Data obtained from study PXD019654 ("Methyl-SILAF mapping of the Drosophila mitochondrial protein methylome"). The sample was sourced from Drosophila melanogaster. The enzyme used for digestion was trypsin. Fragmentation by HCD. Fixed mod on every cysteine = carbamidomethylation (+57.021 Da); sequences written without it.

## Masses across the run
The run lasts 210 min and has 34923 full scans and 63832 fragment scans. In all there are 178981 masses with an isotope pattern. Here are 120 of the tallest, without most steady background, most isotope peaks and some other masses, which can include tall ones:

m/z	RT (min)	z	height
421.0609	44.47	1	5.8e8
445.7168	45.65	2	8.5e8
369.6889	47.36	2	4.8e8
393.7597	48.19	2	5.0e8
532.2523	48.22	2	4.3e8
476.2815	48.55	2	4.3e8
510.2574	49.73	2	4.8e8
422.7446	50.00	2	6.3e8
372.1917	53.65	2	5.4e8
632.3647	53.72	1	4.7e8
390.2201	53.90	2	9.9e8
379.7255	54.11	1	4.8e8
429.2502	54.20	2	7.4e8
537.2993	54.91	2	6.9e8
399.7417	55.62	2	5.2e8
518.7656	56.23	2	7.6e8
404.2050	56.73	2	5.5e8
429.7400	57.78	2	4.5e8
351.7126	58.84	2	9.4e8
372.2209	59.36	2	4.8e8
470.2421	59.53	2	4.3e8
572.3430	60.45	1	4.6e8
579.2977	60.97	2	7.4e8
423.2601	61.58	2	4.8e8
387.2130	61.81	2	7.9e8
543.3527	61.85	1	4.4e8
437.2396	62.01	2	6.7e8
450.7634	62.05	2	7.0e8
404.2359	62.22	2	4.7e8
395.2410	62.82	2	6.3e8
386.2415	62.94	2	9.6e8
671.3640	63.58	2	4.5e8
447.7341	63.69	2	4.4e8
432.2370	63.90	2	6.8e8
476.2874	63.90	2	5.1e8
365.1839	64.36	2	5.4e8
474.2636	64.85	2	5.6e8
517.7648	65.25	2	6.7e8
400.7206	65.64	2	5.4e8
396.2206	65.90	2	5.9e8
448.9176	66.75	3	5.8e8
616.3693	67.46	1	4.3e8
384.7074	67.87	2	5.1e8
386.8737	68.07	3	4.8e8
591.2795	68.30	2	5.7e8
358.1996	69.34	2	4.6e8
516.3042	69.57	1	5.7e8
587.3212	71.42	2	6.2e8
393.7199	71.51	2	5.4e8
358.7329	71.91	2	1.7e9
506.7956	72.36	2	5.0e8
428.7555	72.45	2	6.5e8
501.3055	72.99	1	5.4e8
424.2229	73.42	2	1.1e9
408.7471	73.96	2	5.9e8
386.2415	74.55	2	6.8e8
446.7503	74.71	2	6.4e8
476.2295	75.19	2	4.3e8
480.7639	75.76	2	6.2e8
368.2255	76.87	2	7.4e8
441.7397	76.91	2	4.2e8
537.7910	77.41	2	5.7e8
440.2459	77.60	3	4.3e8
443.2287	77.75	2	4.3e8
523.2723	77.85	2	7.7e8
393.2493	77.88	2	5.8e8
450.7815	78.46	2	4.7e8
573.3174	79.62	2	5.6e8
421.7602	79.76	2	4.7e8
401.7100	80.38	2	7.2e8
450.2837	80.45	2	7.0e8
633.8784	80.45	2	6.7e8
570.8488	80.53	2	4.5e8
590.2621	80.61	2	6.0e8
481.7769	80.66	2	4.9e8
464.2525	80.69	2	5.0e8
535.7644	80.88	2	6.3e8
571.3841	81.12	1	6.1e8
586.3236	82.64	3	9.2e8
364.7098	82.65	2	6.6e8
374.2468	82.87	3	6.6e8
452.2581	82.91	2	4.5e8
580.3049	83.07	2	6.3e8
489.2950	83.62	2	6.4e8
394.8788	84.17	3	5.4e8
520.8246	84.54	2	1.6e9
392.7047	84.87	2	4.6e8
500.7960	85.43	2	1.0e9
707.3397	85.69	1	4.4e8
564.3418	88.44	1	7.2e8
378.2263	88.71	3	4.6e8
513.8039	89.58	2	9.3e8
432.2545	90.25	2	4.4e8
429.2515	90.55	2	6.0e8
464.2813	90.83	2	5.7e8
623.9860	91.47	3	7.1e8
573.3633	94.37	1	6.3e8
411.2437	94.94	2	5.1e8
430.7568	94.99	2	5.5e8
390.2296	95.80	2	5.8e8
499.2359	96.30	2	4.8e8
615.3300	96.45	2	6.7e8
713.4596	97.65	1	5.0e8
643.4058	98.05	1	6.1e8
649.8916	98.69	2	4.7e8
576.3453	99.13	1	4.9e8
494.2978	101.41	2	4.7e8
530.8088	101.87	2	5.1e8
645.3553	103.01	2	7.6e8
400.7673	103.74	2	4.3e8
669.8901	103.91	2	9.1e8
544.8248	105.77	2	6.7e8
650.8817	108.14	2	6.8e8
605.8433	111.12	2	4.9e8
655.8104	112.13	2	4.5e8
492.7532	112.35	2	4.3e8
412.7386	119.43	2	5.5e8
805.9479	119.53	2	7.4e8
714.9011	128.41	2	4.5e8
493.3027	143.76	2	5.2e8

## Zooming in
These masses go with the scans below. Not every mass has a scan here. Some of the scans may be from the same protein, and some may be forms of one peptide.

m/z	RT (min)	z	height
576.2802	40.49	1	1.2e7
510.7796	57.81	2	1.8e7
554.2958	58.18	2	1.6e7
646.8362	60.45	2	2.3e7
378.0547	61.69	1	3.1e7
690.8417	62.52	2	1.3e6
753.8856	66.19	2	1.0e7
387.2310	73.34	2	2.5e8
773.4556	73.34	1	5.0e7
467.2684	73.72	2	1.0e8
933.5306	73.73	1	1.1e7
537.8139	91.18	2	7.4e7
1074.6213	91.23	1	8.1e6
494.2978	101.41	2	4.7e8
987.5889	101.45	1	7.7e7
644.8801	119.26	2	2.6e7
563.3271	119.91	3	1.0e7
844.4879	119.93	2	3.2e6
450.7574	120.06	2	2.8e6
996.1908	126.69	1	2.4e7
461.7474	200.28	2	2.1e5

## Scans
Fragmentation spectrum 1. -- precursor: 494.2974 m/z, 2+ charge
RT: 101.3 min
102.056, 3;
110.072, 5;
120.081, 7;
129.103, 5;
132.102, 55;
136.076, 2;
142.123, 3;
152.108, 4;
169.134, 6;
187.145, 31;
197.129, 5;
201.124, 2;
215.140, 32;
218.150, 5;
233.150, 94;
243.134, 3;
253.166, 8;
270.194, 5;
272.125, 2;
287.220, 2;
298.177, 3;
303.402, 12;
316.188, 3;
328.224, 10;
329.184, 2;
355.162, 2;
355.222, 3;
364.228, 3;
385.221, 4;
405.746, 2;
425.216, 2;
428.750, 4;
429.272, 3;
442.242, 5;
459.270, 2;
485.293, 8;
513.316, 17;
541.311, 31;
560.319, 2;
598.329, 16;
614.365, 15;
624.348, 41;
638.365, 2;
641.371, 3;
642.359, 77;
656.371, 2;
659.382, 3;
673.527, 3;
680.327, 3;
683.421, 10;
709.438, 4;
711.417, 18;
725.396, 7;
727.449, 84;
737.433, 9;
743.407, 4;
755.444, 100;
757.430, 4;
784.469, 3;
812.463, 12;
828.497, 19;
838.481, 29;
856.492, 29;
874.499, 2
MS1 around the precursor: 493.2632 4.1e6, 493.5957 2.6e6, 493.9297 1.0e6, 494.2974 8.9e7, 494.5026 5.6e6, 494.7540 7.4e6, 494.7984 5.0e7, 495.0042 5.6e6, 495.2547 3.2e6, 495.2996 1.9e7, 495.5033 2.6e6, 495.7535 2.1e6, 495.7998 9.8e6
Annotation:
- y1 +L, 132.102
- y2 +T, 233.150
- y8, 874.499
- b2 +LR, 270.194
- b3 +D, 385.221
- b4 +G, 442.242
- b5 +V, 541.311
- b6 +T, 642.359
- b7 +L, 755.444
- b8 +T, 856.492
- b8(2+), 428.750
- y2-18, 215.140
- y3-18, 328.224
- y4-18, 429.272
- b2-17, 253.166
- b4-17, 425.216
- b6-18, 624.348
- b7-18, 737.433
- b8-18, 838.481
- a5, 513.316
- a6, 614.365
- a7, 727.449
- a8, 828.497
- prec-18(2+), 485.293
- int(VT), 201.124
- int(DGV), 272.125
- int(TLT-18), 298.177
- int(TLT), 316.188
ID: LRDGVTLTL
Certainty: 0.99

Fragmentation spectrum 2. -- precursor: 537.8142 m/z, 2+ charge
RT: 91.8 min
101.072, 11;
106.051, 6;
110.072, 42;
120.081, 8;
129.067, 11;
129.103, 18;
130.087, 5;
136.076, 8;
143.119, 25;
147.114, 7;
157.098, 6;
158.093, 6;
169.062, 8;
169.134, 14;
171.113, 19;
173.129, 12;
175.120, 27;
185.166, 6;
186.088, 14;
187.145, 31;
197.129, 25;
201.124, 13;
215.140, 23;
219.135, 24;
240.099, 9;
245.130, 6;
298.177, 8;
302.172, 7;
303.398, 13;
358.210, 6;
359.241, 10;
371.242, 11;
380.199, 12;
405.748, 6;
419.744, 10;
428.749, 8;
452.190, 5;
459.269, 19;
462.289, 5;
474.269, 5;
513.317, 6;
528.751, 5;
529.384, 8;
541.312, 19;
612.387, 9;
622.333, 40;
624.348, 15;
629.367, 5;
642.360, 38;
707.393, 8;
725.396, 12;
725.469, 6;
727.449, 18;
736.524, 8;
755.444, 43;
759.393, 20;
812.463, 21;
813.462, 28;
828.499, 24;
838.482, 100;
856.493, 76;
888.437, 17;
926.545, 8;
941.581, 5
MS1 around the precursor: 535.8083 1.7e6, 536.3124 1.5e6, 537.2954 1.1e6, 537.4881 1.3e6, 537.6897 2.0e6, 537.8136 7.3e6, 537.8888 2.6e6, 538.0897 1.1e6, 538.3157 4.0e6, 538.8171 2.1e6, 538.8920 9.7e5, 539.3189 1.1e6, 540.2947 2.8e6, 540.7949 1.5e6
Compared with scan 1, this peptide measures about 87.03 Da heavier. Shared peaks include that scan's b5, b6, b7, b8 and b8(2+). Shifted by that mass: that scan's y1 to 219.135 (y2 here).
Annotation:
- y1 +S, 106.051
- y2 +L, 219.135
- b5, 541.312
- b6 +T, 642.360
- b7 +L, 755.444
- b8 +T, 856.493
- b8(2+), 428.749
- y2-18, 201.124
- y3-18, 302.172
- b6-18, 624.348
- b8-18, 838.482
- b8-18(2+), 419.744
- a5, 513.317
- a7, 727.449
- a8, 828.499
ID: LRDGVTLTLS
Certainty: 0.99

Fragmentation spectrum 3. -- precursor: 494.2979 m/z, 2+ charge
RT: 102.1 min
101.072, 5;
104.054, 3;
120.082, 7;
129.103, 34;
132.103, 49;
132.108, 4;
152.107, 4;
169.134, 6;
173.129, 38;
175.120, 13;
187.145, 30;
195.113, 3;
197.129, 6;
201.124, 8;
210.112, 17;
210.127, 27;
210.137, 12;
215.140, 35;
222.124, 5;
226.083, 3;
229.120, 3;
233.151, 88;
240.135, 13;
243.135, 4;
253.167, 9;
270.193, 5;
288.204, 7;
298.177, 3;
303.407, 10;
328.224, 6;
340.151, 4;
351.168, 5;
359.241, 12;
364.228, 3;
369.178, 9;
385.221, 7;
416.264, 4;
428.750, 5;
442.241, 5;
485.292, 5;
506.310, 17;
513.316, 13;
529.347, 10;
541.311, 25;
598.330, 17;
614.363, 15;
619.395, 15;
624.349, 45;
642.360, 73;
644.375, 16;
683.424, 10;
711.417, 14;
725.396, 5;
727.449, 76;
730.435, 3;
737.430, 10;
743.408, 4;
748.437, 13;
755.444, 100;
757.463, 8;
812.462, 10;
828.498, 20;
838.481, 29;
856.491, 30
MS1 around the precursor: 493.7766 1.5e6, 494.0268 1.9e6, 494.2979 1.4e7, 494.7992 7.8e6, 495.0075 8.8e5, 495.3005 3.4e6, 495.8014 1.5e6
The same precursor as scan 1. Recurring here: that scan's b4, b5, b6, b7, b8, b8(2+), y1 and y2.
Annotation:
- y1 +L, 132.103
- y2 +T, 233.151
- b2 +LR, 270.193
- b3 +D, 385.221
- b4 +G, 442.241
- b5 +V, 541.311
- b6 +T, 642.360
- b7 +L, 755.444
- b8 +T, 856.491
- b8(2+), 428.750
- y2-18, 215.140
- y3-18, 328.224
- b2-17, 253.167
- b6-18, 624.349
- b7-18, 737.430
- b8-18, 838.481
- a5, 513.316
- a6, 614.363
- a7, 727.449
- a8, 828.498
- prec-18(2+), 485.292
- int(VT-28), 173.129
- int(VT), 201.124
ID: LRDGVTLTL
Certainty: 0.99

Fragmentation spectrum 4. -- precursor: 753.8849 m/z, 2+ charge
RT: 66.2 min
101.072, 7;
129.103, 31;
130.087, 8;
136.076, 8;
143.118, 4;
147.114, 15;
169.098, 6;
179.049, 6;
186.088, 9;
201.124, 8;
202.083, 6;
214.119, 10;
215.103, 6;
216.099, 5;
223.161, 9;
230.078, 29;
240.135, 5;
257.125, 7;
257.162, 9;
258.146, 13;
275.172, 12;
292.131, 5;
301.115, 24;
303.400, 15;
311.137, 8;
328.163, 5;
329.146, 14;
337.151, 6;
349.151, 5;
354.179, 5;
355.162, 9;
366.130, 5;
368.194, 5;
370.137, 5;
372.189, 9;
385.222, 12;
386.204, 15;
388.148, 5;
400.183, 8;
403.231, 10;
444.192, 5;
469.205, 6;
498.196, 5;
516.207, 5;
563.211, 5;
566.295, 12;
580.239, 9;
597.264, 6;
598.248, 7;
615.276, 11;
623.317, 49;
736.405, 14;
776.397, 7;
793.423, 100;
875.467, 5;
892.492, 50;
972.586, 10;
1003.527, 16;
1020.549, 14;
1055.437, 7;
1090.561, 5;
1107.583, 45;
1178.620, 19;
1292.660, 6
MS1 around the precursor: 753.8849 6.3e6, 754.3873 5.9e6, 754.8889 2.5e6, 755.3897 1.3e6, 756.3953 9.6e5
Annotation:
- y1 +K, 147.114
- y2 +Q, 275.172
- y3 +Q, 403.231
- y4 +Y, 566.295
- y5 +G, 623.317
- y6 +L, 736.405
- y7 +G, 793.423
- y8 +V, 892.492
- y9 +Q, 1020.549
- y10 +S, 1107.583
- y11 +A, 1178.620
- y12 +N, 1292.660
- b2 +VN[Deamidated], 215.103
- b3 +N, 329.146
- b4 +A, 400.183
- b6 +SQ, 615.276
- y1-18, 129.103
- y1-17, 130.087
- y2-18, 257.162
- y2-17, 258.146
- y3-18, 385.222
- y3-17, 386.204
- y7-17, 776.397
- y8-17, 875.467
- y9-17, 1003.527
- y10-17, 1090.561
- b3-18, 311.137
- b5-18, 469.205
- b6-18, 597.264
- b6-17, 598.248
- a4, 372.189
- int(NA), 186.088
- int(N[Deamidated]N-28), 202.083
- int(SQ), 216.099
- int(N[Deamidated]N), 230.078
- int(QQ), 257.125
- int(YQ), 292.131
- int(N[Deamidated]NA), 301.115
- int(GYQ), 349.151
- int(N[Deamidated]NAS), 388.148
- immonium Q, 101.072
- immonium Y, 136.076
ID: VN[Deamidated]NASQVGLGYQQK
Certainty: 0.95

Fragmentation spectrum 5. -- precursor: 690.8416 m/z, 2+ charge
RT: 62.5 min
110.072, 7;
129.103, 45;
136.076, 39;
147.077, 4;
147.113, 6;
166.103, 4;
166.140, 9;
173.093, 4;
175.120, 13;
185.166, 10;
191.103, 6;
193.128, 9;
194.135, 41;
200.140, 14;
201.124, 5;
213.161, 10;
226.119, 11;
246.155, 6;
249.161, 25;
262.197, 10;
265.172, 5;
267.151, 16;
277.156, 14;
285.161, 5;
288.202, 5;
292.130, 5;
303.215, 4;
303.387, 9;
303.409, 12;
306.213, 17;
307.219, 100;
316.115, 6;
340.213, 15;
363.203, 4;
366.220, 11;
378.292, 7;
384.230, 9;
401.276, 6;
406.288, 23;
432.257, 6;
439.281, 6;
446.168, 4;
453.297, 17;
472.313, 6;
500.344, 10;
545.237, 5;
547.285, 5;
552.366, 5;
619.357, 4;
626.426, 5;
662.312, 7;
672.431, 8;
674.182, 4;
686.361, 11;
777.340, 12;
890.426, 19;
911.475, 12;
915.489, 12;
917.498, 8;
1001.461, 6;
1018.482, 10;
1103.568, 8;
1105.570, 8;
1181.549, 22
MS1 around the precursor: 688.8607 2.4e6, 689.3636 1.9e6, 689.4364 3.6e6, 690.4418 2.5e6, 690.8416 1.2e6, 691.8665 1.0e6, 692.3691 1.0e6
Annotation:
- y1 +R, 175.120
- y4 +ASV, 432.257
- y5 +D, 547.285
- y6 +D, 662.312
- y7 +D, 777.340
- y8 +L, 890.426
- y9 +Q, 1018.482
- y10 +Y, 1181.549
- b2 +AK, 200.140
- b3 +Y, 363.203
- y9-17, 1001.461
- immonium Y, 136.076
ID: AKYQLDDDASVR
Certainty: 0.99

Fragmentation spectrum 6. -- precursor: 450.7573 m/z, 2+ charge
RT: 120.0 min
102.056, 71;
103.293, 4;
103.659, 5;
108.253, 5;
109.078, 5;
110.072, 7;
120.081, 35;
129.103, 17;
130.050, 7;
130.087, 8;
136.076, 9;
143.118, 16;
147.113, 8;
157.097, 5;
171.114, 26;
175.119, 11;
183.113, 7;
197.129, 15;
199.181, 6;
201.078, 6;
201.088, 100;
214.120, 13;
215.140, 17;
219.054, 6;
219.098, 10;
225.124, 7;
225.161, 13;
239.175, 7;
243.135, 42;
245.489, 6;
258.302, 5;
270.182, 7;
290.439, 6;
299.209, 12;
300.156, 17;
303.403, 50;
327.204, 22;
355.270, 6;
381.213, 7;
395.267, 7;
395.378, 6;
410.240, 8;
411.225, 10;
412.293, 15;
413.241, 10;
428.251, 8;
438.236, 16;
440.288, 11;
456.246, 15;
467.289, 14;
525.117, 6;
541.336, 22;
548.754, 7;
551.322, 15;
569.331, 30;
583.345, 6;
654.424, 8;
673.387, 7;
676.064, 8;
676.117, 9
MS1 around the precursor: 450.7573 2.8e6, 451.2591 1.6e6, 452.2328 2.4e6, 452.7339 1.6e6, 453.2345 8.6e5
Annotation:
- y2 +EA, 219.098
- b2 +IG, 171.114
- b3 +V, 270.182
- b4 +G, 327.204
- b5 +L, 440.288
- b6 +E, 569.331
- y2-18, 201.088
- b6-18, 551.322
- a2, 143.118
- a4, 299.209
- a5, 412.293
- a6, 541.336
- int(GVG), 214.120
- int(GLE), 300.156
- int(GLEL), 413.241
- immonium E, 102.056
ID: IGVGLELEA
Certainty: 0.98

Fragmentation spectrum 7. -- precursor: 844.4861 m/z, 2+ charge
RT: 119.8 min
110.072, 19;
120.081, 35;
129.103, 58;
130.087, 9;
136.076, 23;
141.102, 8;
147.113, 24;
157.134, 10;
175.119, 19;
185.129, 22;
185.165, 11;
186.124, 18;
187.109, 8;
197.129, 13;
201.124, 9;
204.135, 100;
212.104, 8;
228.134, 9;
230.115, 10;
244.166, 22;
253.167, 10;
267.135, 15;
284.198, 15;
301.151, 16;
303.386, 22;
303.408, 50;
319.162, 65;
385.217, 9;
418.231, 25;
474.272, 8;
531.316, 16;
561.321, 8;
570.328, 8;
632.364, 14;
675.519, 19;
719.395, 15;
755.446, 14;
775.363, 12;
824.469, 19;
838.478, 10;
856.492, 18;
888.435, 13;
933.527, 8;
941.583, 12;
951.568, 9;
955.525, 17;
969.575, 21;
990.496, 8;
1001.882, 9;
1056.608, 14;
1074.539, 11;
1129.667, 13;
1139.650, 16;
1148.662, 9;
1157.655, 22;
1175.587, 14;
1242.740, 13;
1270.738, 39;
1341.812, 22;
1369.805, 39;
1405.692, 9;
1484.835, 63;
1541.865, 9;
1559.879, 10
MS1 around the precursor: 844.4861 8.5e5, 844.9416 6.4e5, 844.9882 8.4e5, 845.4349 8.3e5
Relative to scan 2, this peptide measures about 613.34 Da heavier. Recurring here: scan 2's b7 and b8. Moved by the same mass: that scan's y1 to 719.395 (y7 here).
Annotation:
- y1 +K, 147.113
- y2 +G, 204.135
- y3 +D, 319.162
- y4 +V, 418.231
- y5 +L, 531.316
- y6 +T, 632.364
- y7 +S, 719.395
- y9 +TL, 933.527
- b3 +LRD, 385.217
- b7, 755.446
- b8 +T, 856.492
- b9 +L, 969.575
- b10 +S, 1056.608
- b11 +T, 1157.655
- b12 +L, 1270.738
- b13 +V, 1369.805
- b14 +D, 1484.835
- b15 +G, 1541.865
- y1-18, 129.103
- y1-17, 130.087
- y2-18, 186.124
- y2-17, 187.109
- y3-18, 301.151
- b2-17, 253.167
- b8-18, 838.478
- b9-18, 951.568
- b11-18, 1139.650
- b11-18(2+), 570.328
- a9, 941.583
- a11, 1129.667
- a12, 1242.740
- a13, 1341.812
- int(VT), 201.124
ID: LRDGVTLTLSTLVDGK
Certainty: 0.99

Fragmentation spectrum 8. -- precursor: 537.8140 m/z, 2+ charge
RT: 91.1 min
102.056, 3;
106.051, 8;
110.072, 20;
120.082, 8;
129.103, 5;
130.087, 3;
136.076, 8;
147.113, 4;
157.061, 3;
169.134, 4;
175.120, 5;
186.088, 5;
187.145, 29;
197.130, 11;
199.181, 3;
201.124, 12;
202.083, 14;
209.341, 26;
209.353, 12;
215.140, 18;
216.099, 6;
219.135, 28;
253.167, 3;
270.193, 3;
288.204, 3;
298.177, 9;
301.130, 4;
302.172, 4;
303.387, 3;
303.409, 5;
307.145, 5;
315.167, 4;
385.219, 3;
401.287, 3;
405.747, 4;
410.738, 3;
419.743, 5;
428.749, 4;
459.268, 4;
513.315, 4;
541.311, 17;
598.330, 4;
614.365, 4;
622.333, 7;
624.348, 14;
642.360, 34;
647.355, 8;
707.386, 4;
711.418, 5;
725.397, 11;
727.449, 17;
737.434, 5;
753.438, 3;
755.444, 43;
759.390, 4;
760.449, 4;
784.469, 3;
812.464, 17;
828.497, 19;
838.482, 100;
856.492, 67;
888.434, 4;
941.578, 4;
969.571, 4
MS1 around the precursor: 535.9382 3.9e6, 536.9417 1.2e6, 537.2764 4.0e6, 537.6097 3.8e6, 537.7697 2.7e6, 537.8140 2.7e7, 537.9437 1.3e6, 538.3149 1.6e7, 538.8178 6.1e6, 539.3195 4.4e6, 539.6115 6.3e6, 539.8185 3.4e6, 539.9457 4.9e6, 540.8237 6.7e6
Same precursor as scan 2. Shared peaks include that scan's b5, b6, b7, b8, b8(2+), y1 and y2.
Annotation:
- y1 +S, 106.051
- y2 +L, 219.135
- b2 +LR, 270.193
- b3 +D, 385.219
- b5 +GV, 541.311
- b6 +T, 642.360
- b7 +L, 755.444
- b8 +T, 856.492
- b8(2+), 428.749
- b9 +L, 969.571
- y2-18, 201.124
- y3-18, 302.172
- b2-17, 253.167
- b6-18, 624.348
- b7-18, 737.434
- b8-18, 838.482
- b8-18(2+), 419.743
- a5, 513.315
- a6, 614.365
- a7, 727.449
- a8, 828.497
- a9, 941.578
- int(TL-28), 187.145
- int(TL-18), 197.130
- int(TL), 215.140
ID: LRDGVTLTLS
Certainty: 0.99

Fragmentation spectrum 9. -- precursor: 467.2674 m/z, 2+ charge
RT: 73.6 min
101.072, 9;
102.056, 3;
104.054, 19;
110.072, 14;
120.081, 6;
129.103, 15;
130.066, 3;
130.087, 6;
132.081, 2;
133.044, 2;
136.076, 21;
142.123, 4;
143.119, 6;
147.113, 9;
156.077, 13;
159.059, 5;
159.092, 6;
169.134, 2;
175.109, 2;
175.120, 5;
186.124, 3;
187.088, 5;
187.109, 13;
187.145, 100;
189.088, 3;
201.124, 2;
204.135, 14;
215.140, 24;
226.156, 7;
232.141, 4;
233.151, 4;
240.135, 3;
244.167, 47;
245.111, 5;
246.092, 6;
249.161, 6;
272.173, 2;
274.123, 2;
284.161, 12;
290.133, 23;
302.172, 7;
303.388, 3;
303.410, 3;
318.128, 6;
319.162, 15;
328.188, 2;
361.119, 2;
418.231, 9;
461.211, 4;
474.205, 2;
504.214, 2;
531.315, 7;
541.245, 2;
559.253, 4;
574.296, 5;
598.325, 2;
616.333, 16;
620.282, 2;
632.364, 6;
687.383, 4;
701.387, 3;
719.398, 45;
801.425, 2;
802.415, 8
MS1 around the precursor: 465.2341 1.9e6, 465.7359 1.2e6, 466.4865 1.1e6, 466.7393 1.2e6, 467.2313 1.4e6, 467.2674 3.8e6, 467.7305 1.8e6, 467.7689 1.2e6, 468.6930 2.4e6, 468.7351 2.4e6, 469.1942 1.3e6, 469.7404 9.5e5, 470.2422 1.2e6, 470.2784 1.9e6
Compared with scan 7, the neutral mass is about 754.44 Da lighter. Recurring here: scan 7's y1, y2, y3, y4, y5, y6 and y7. Shifted by that mass: scan 7's b9 to 215.140 (b2 here), b10 to 302.172 (b3 here).
Annotation:
- y1 +K, 147.113
- y2 +G, 204.135
- y3 +D, 319.162
- y4 +V, 418.231
- y5 +L, 531.315
- y6 +T, 632.364
- y7 +S, 719.398
- b2 +TL, 215.140
- b3 +S, 302.172
- y1-18, 129.103
- y1-17, 130.087
- y2-18, 186.124
- y2-17, 187.109
- y7-18, 701.387
- b3-18, 284.161
- a2, 187.145
- int(ST), 189.088
- int(LS), 201.124
- int(LVD), 328.188
ID: TLSTLVDGK
Certainty: 0.99

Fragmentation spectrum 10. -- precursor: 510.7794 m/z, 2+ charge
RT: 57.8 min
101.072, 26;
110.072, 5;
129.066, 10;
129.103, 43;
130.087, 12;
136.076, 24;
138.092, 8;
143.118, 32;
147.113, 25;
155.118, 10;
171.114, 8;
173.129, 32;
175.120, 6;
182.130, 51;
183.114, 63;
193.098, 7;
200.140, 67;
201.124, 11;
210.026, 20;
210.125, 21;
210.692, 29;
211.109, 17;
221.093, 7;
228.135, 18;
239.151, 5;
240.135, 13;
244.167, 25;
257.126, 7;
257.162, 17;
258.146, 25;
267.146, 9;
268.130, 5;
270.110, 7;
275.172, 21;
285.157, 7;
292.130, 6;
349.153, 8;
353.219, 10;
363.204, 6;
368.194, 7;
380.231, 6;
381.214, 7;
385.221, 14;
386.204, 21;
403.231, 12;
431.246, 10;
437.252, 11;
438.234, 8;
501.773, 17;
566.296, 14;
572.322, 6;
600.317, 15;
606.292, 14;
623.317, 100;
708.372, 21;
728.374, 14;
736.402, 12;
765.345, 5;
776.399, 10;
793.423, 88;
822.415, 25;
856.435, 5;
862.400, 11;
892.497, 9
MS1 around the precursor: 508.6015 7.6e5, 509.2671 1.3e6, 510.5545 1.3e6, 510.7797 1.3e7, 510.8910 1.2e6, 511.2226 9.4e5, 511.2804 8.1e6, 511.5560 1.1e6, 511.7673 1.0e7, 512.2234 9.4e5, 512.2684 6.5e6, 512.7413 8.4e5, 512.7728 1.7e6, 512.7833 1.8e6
Compared with scan 4, the neutral mass is about 486.21 Da lighter. The peaks in common include scan 4's y1, y2, y3, y4, y5, y6, y7 and y8.
Annotation:
- y1 +K, 147.113
- y2 +Q, 275.172
- y3 +Q, 403.231
- y4 +Y, 566.296
- y5 +G, 623.317
- y6 +L, 736.402
- y7 +G, 793.423
- y8 +V, 892.497
- b2 +QV, 228.135
- b3 +G, 285.157
- y1-18, 129.103
- y1-17, 130.087
- y2-17, 258.146
- y3-18, 385.221
- y3-17, 386.204
- y5-17, 606.292
- y7-17, 776.399
- b2-18, 210.125
- b2-17, 211.109
- b3-18, 267.146
- b3-17, 268.130
- b4-18, 380.231
- b4-17, 381.214
- b5-18, 437.252
- b5-17, 438.234
- b6-18, 600.317
- b7-18, 728.374
- b8-18, 856.435
- a1, 101.072
- a2, 200.140
- a3, 257.162
- prec-18(2+), 501.773
- int(GL-28), 143.118
- int(GL), 171.114
- int(GY-28), 193.098
- int(GY), 221.093
- int(QQ), 257.126
- int(YQ), 292.130
- int(GYQ), 349.153
- immonium Y, 136.076
ID: QVGLGYQQK
Certainty: 0.99

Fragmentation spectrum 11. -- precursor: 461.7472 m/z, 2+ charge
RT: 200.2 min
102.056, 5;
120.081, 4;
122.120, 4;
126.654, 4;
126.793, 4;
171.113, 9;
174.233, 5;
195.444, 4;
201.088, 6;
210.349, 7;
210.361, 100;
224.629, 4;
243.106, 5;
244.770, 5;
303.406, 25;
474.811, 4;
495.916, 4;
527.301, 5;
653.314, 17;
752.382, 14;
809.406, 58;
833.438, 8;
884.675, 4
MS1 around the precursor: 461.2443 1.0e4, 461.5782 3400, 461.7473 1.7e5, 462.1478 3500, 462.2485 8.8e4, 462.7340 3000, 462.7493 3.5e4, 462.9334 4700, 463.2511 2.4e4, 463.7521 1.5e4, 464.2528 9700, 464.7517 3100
Annotation:
- y6, 653.314
- y7 +V, 752.382
- y8 +G, 809.406
- b2 +IG, 171.113
- b8, 833.438
- y2-18, 201.088
- immonium E, 102.056
ID: IGVGLELEA + a sodium ion in place of a proton (+21.982 Da) (site open)
Certainty: 0.90

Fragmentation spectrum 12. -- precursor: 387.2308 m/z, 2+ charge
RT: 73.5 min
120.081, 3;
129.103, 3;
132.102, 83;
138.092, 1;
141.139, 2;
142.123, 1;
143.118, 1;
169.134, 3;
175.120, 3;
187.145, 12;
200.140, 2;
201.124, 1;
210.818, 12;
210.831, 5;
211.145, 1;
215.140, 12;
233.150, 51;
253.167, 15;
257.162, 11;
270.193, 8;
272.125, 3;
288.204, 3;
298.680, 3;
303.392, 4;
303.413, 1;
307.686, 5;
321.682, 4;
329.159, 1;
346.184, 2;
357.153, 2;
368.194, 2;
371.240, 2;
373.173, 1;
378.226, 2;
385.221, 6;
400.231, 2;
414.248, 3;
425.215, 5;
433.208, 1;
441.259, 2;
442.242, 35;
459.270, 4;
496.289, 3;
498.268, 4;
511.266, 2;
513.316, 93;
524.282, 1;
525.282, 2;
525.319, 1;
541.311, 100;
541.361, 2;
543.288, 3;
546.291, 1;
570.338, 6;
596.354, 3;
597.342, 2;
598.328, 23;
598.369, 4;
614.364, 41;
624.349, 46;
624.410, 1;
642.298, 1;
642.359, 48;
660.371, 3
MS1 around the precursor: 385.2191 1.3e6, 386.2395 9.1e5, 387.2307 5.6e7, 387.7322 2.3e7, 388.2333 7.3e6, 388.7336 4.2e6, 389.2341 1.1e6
Relative to scan 1, the neutral mass is about 214.13 Da lighter. The peaks in common include that scan's b2, b3, b4, b5, b6, y1 and y2. Shifted by that mass, divided by the ion's charge: scan 1's b8(2+) to 321.682 (b6(2+) here), y8 to 660.371 (y6 here).
Annotation:
- y1 +L, 132.102
- y2 +T, 233.150
- y6, 660.371
- b2 +LR, 270.193
- b3 +D, 385.221
- b4 +G, 442.242
- b5 +V, 541.311
- b6 +T, 642.359
- b6(2+), 321.682
- y2-18, 215.140
- b2-17, 253.167
- b3-17, 368.194
- b4-17, 425.215
- b5-17, 524.282
- b6-18, 624.349
- a4, 414.248
- a5, 513.316
- a6, 614.364
- prec-18(2+), 378.226
- int(VT), 201.124
- int(DGV), 272.125
- int(RDG), 329.159
- int(DGVT), 373.173
ID: LRDGVTL
Certainty: 0.99

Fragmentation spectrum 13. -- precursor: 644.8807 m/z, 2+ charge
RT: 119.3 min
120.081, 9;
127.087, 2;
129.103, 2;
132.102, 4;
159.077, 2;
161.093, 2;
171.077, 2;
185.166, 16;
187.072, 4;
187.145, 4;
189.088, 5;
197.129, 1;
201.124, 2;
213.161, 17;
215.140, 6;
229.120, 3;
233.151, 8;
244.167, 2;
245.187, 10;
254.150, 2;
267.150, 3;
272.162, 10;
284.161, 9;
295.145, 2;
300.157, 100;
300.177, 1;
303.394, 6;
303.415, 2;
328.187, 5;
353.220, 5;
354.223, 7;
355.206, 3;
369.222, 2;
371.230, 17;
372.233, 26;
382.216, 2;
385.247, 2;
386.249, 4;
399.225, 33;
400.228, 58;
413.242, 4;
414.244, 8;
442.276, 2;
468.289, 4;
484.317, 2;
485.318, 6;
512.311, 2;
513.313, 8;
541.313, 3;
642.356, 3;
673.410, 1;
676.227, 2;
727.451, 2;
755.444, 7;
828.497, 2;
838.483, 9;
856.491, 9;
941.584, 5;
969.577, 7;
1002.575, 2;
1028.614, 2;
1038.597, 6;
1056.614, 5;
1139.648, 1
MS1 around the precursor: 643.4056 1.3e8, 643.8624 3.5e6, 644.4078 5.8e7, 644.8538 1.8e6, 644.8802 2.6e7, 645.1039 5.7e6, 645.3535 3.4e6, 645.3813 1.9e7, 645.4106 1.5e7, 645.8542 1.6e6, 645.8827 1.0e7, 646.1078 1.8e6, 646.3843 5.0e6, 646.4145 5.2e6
Against scan 2, the neutral mass is about 214.13 Da heavier. Recurring here: that scan's b5, b6, b7 and b8.
Annotation:
- y1 +L, 132.102
- y2 +T, 233.151
- b5, 541.313
- b6 +T, 642.356
- b7 +L, 755.444
- b8 +T, 856.491
- b9 +L, 969.577
- b10 +S, 1056.614
- y2-18, 215.140
- b7-18(2+), 369.222
- b8-18, 838.483
- b10-18, 1038.597
- b11-18, 1139.648
- a5, 513.313
- a7, 727.451
- a8, 828.497
- a9, 941.584
- a10, 1028.614
ID: LRDGVTLTLSTL
Certainty: 0.90

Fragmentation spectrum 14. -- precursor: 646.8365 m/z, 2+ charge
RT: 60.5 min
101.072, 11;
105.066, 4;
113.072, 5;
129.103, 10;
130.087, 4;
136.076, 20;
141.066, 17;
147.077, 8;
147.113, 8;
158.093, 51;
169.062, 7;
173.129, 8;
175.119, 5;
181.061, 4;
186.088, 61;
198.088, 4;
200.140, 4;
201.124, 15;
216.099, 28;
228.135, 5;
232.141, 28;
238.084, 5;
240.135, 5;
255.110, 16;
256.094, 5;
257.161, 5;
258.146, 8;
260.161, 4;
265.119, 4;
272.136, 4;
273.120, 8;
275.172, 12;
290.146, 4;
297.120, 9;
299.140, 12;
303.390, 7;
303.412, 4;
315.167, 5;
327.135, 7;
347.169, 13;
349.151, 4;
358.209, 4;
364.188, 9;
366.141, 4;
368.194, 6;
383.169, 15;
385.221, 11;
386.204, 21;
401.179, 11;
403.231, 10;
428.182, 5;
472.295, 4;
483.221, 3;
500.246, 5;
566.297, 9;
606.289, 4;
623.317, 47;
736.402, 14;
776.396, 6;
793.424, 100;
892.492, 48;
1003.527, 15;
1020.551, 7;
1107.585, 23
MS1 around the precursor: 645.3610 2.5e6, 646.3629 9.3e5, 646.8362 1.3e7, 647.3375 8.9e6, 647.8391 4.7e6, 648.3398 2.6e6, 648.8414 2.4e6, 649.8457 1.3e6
Against scan 10, the neutral mass is about 272.11 Da heavier. Shared peaks include scan 10's y1, y2, y3, y4, y5, y6, y7 and y8. Moved by the same mass: scan 10's b2 to 500.246 (b5 here).
Annotation:
- y1 +K, 147.113
- y2 +Q, 275.172
- y3 +Q, 403.231
- y4 +Y, 566.297
- y5 +G, 623.317
- y6 +L, 736.402
- y7 +G, 793.424
- y8 +V, 892.492
- y9 +Q, 1020.551
- y10 +S, 1107.585
- b2 +NA, 186.088
- b3 +S, 273.120
- b4 +Q, 401.179
- b5 +V, 500.246
- y1-18, 129.103
- y1-17, 130.087
- y2-18, 257.161
- y2-17, 258.146
- y3-18, 385.221
- y3-17, 386.204
- y5-17, 606.289
- y7-17, 776.396
- y9-17, 1003.527
- b2-17, 169.062
- b3-18, 255.110
- b3-17, 256.094
- b4-18, 383.169
- b5-17, 483.221
- a2, 158.093
- int(SQ-18), 198.088
- int(QV-28), 200.140
- int(SQ), 216.099
- int(QV), 228.135
- int(SQV), 315.167
- int(GYQ), 349.151
- immonium Q, 101.072
- immonium Y, 136.076
ID: NASQVGLGYQQK
Certainty: 0.99

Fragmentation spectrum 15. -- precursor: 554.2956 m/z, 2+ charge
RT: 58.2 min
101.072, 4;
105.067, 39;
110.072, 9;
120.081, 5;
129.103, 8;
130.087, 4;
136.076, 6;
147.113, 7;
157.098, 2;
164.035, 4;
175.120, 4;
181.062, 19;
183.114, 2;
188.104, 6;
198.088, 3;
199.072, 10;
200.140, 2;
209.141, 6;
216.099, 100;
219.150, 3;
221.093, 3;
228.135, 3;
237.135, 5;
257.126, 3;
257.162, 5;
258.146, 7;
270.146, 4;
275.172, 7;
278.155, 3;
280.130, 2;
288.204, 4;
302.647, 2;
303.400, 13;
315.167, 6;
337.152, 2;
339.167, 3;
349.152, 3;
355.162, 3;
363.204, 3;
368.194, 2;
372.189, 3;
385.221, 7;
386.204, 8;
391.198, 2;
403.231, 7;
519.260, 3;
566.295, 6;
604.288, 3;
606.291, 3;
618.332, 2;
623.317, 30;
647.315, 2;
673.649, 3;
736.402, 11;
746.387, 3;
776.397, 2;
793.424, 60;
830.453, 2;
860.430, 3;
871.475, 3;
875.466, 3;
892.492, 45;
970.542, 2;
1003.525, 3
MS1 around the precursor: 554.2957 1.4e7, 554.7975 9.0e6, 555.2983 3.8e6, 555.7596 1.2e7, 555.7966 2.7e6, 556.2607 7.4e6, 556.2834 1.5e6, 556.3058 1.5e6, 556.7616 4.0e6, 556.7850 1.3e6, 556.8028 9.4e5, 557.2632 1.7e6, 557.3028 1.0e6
Against scan 10, this peptide measures about 87.03 Da heavier. The peaks in common include that scan's y1, y2, y3, y4, y5, y6, y7 and y8. Shifted by that mass: scan 10's b2 to 315.167 (b3 here), b3 to 372.189 (b4 here).
Annotation:
- y1 +K, 147.113
- y2 +Q, 275.172
- y3 +Q, 403.231
- y4 +Y, 566.295
- y5 +G, 623.317
- y6 +L, 736.402
- y7 +G, 793.424
- y8 +V, 892.492
- b2 +SQ, 216.099
- b3 +V, 315.167
- b4 +G, 372.189
- y1-18, 129.103
- y1-17, 130.087
- y2-18, 257.162
- y2-17, 258.146
- y3-18, 385.221
- y3-17, 386.204
- y5-17, 606.291
- y7-17, 776.397
- y8-17, 875.466
- y9-17, 1003.525
- b2-18, 198.088
- b2-17, 199.072
- b4-17, 355.162
- a2, 188.104
- int(VG), 157.098
- int(QV-28), 200.140
- int(GY), 221.093
- int(QV), 228.135
- int(QQ), 257.126
- int(GYQ), 349.152
- int(GLGY), 391.198
- immonium Q, 101.072
- immonium Y, 136.076
ID: SQVGLGYQQK
Certainty: 0.99

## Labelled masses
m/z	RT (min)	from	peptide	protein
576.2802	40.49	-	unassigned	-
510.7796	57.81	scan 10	QVGLGYQQK	porin
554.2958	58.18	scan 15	SQVGLGYQQK	porin
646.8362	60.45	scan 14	NASQVGLGYQQK	porin
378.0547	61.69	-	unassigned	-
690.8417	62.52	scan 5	AKYQLDDDASVR	porin
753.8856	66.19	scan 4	VN[Deamidated]NASQVGLGYQQK	porin
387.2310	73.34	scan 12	LRDGVTL	porin
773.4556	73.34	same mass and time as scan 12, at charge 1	LRDGVTL	porin
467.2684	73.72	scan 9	TLSTLVDGK	porin
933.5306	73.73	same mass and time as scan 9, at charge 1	TLSTLVDGK	porin
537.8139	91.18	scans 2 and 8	LRDGVTLTLS	porin
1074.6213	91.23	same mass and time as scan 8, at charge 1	LRDGVTLTLS	porin
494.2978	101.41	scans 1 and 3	LRDGVTLTL	porin
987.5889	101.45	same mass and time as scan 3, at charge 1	LRDGVTLTL	porin
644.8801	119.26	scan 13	LRDGVTLTLSTL	porin
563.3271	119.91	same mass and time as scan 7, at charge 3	LRDGVTLTLSTLVDGK	porin
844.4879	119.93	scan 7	LRDGVTLTLSTLVDGK	porin
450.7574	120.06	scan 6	IGVGLELEA	porin
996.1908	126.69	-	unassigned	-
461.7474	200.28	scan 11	IGVGLELEA with a sodium ion in place of a proton (+21.982 Da); the site is not settled	porin

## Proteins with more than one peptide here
- Scans 1, 2, 3, 4, 5, 6, 7, 8, 9, 10, 11, 12, 13, 14 and 15: 12 peptides of Voltage-dependent anion-selective channel (porin, Q94920). These scans cover residues 222-233, 236-265 and 274-282 of its 282 residues.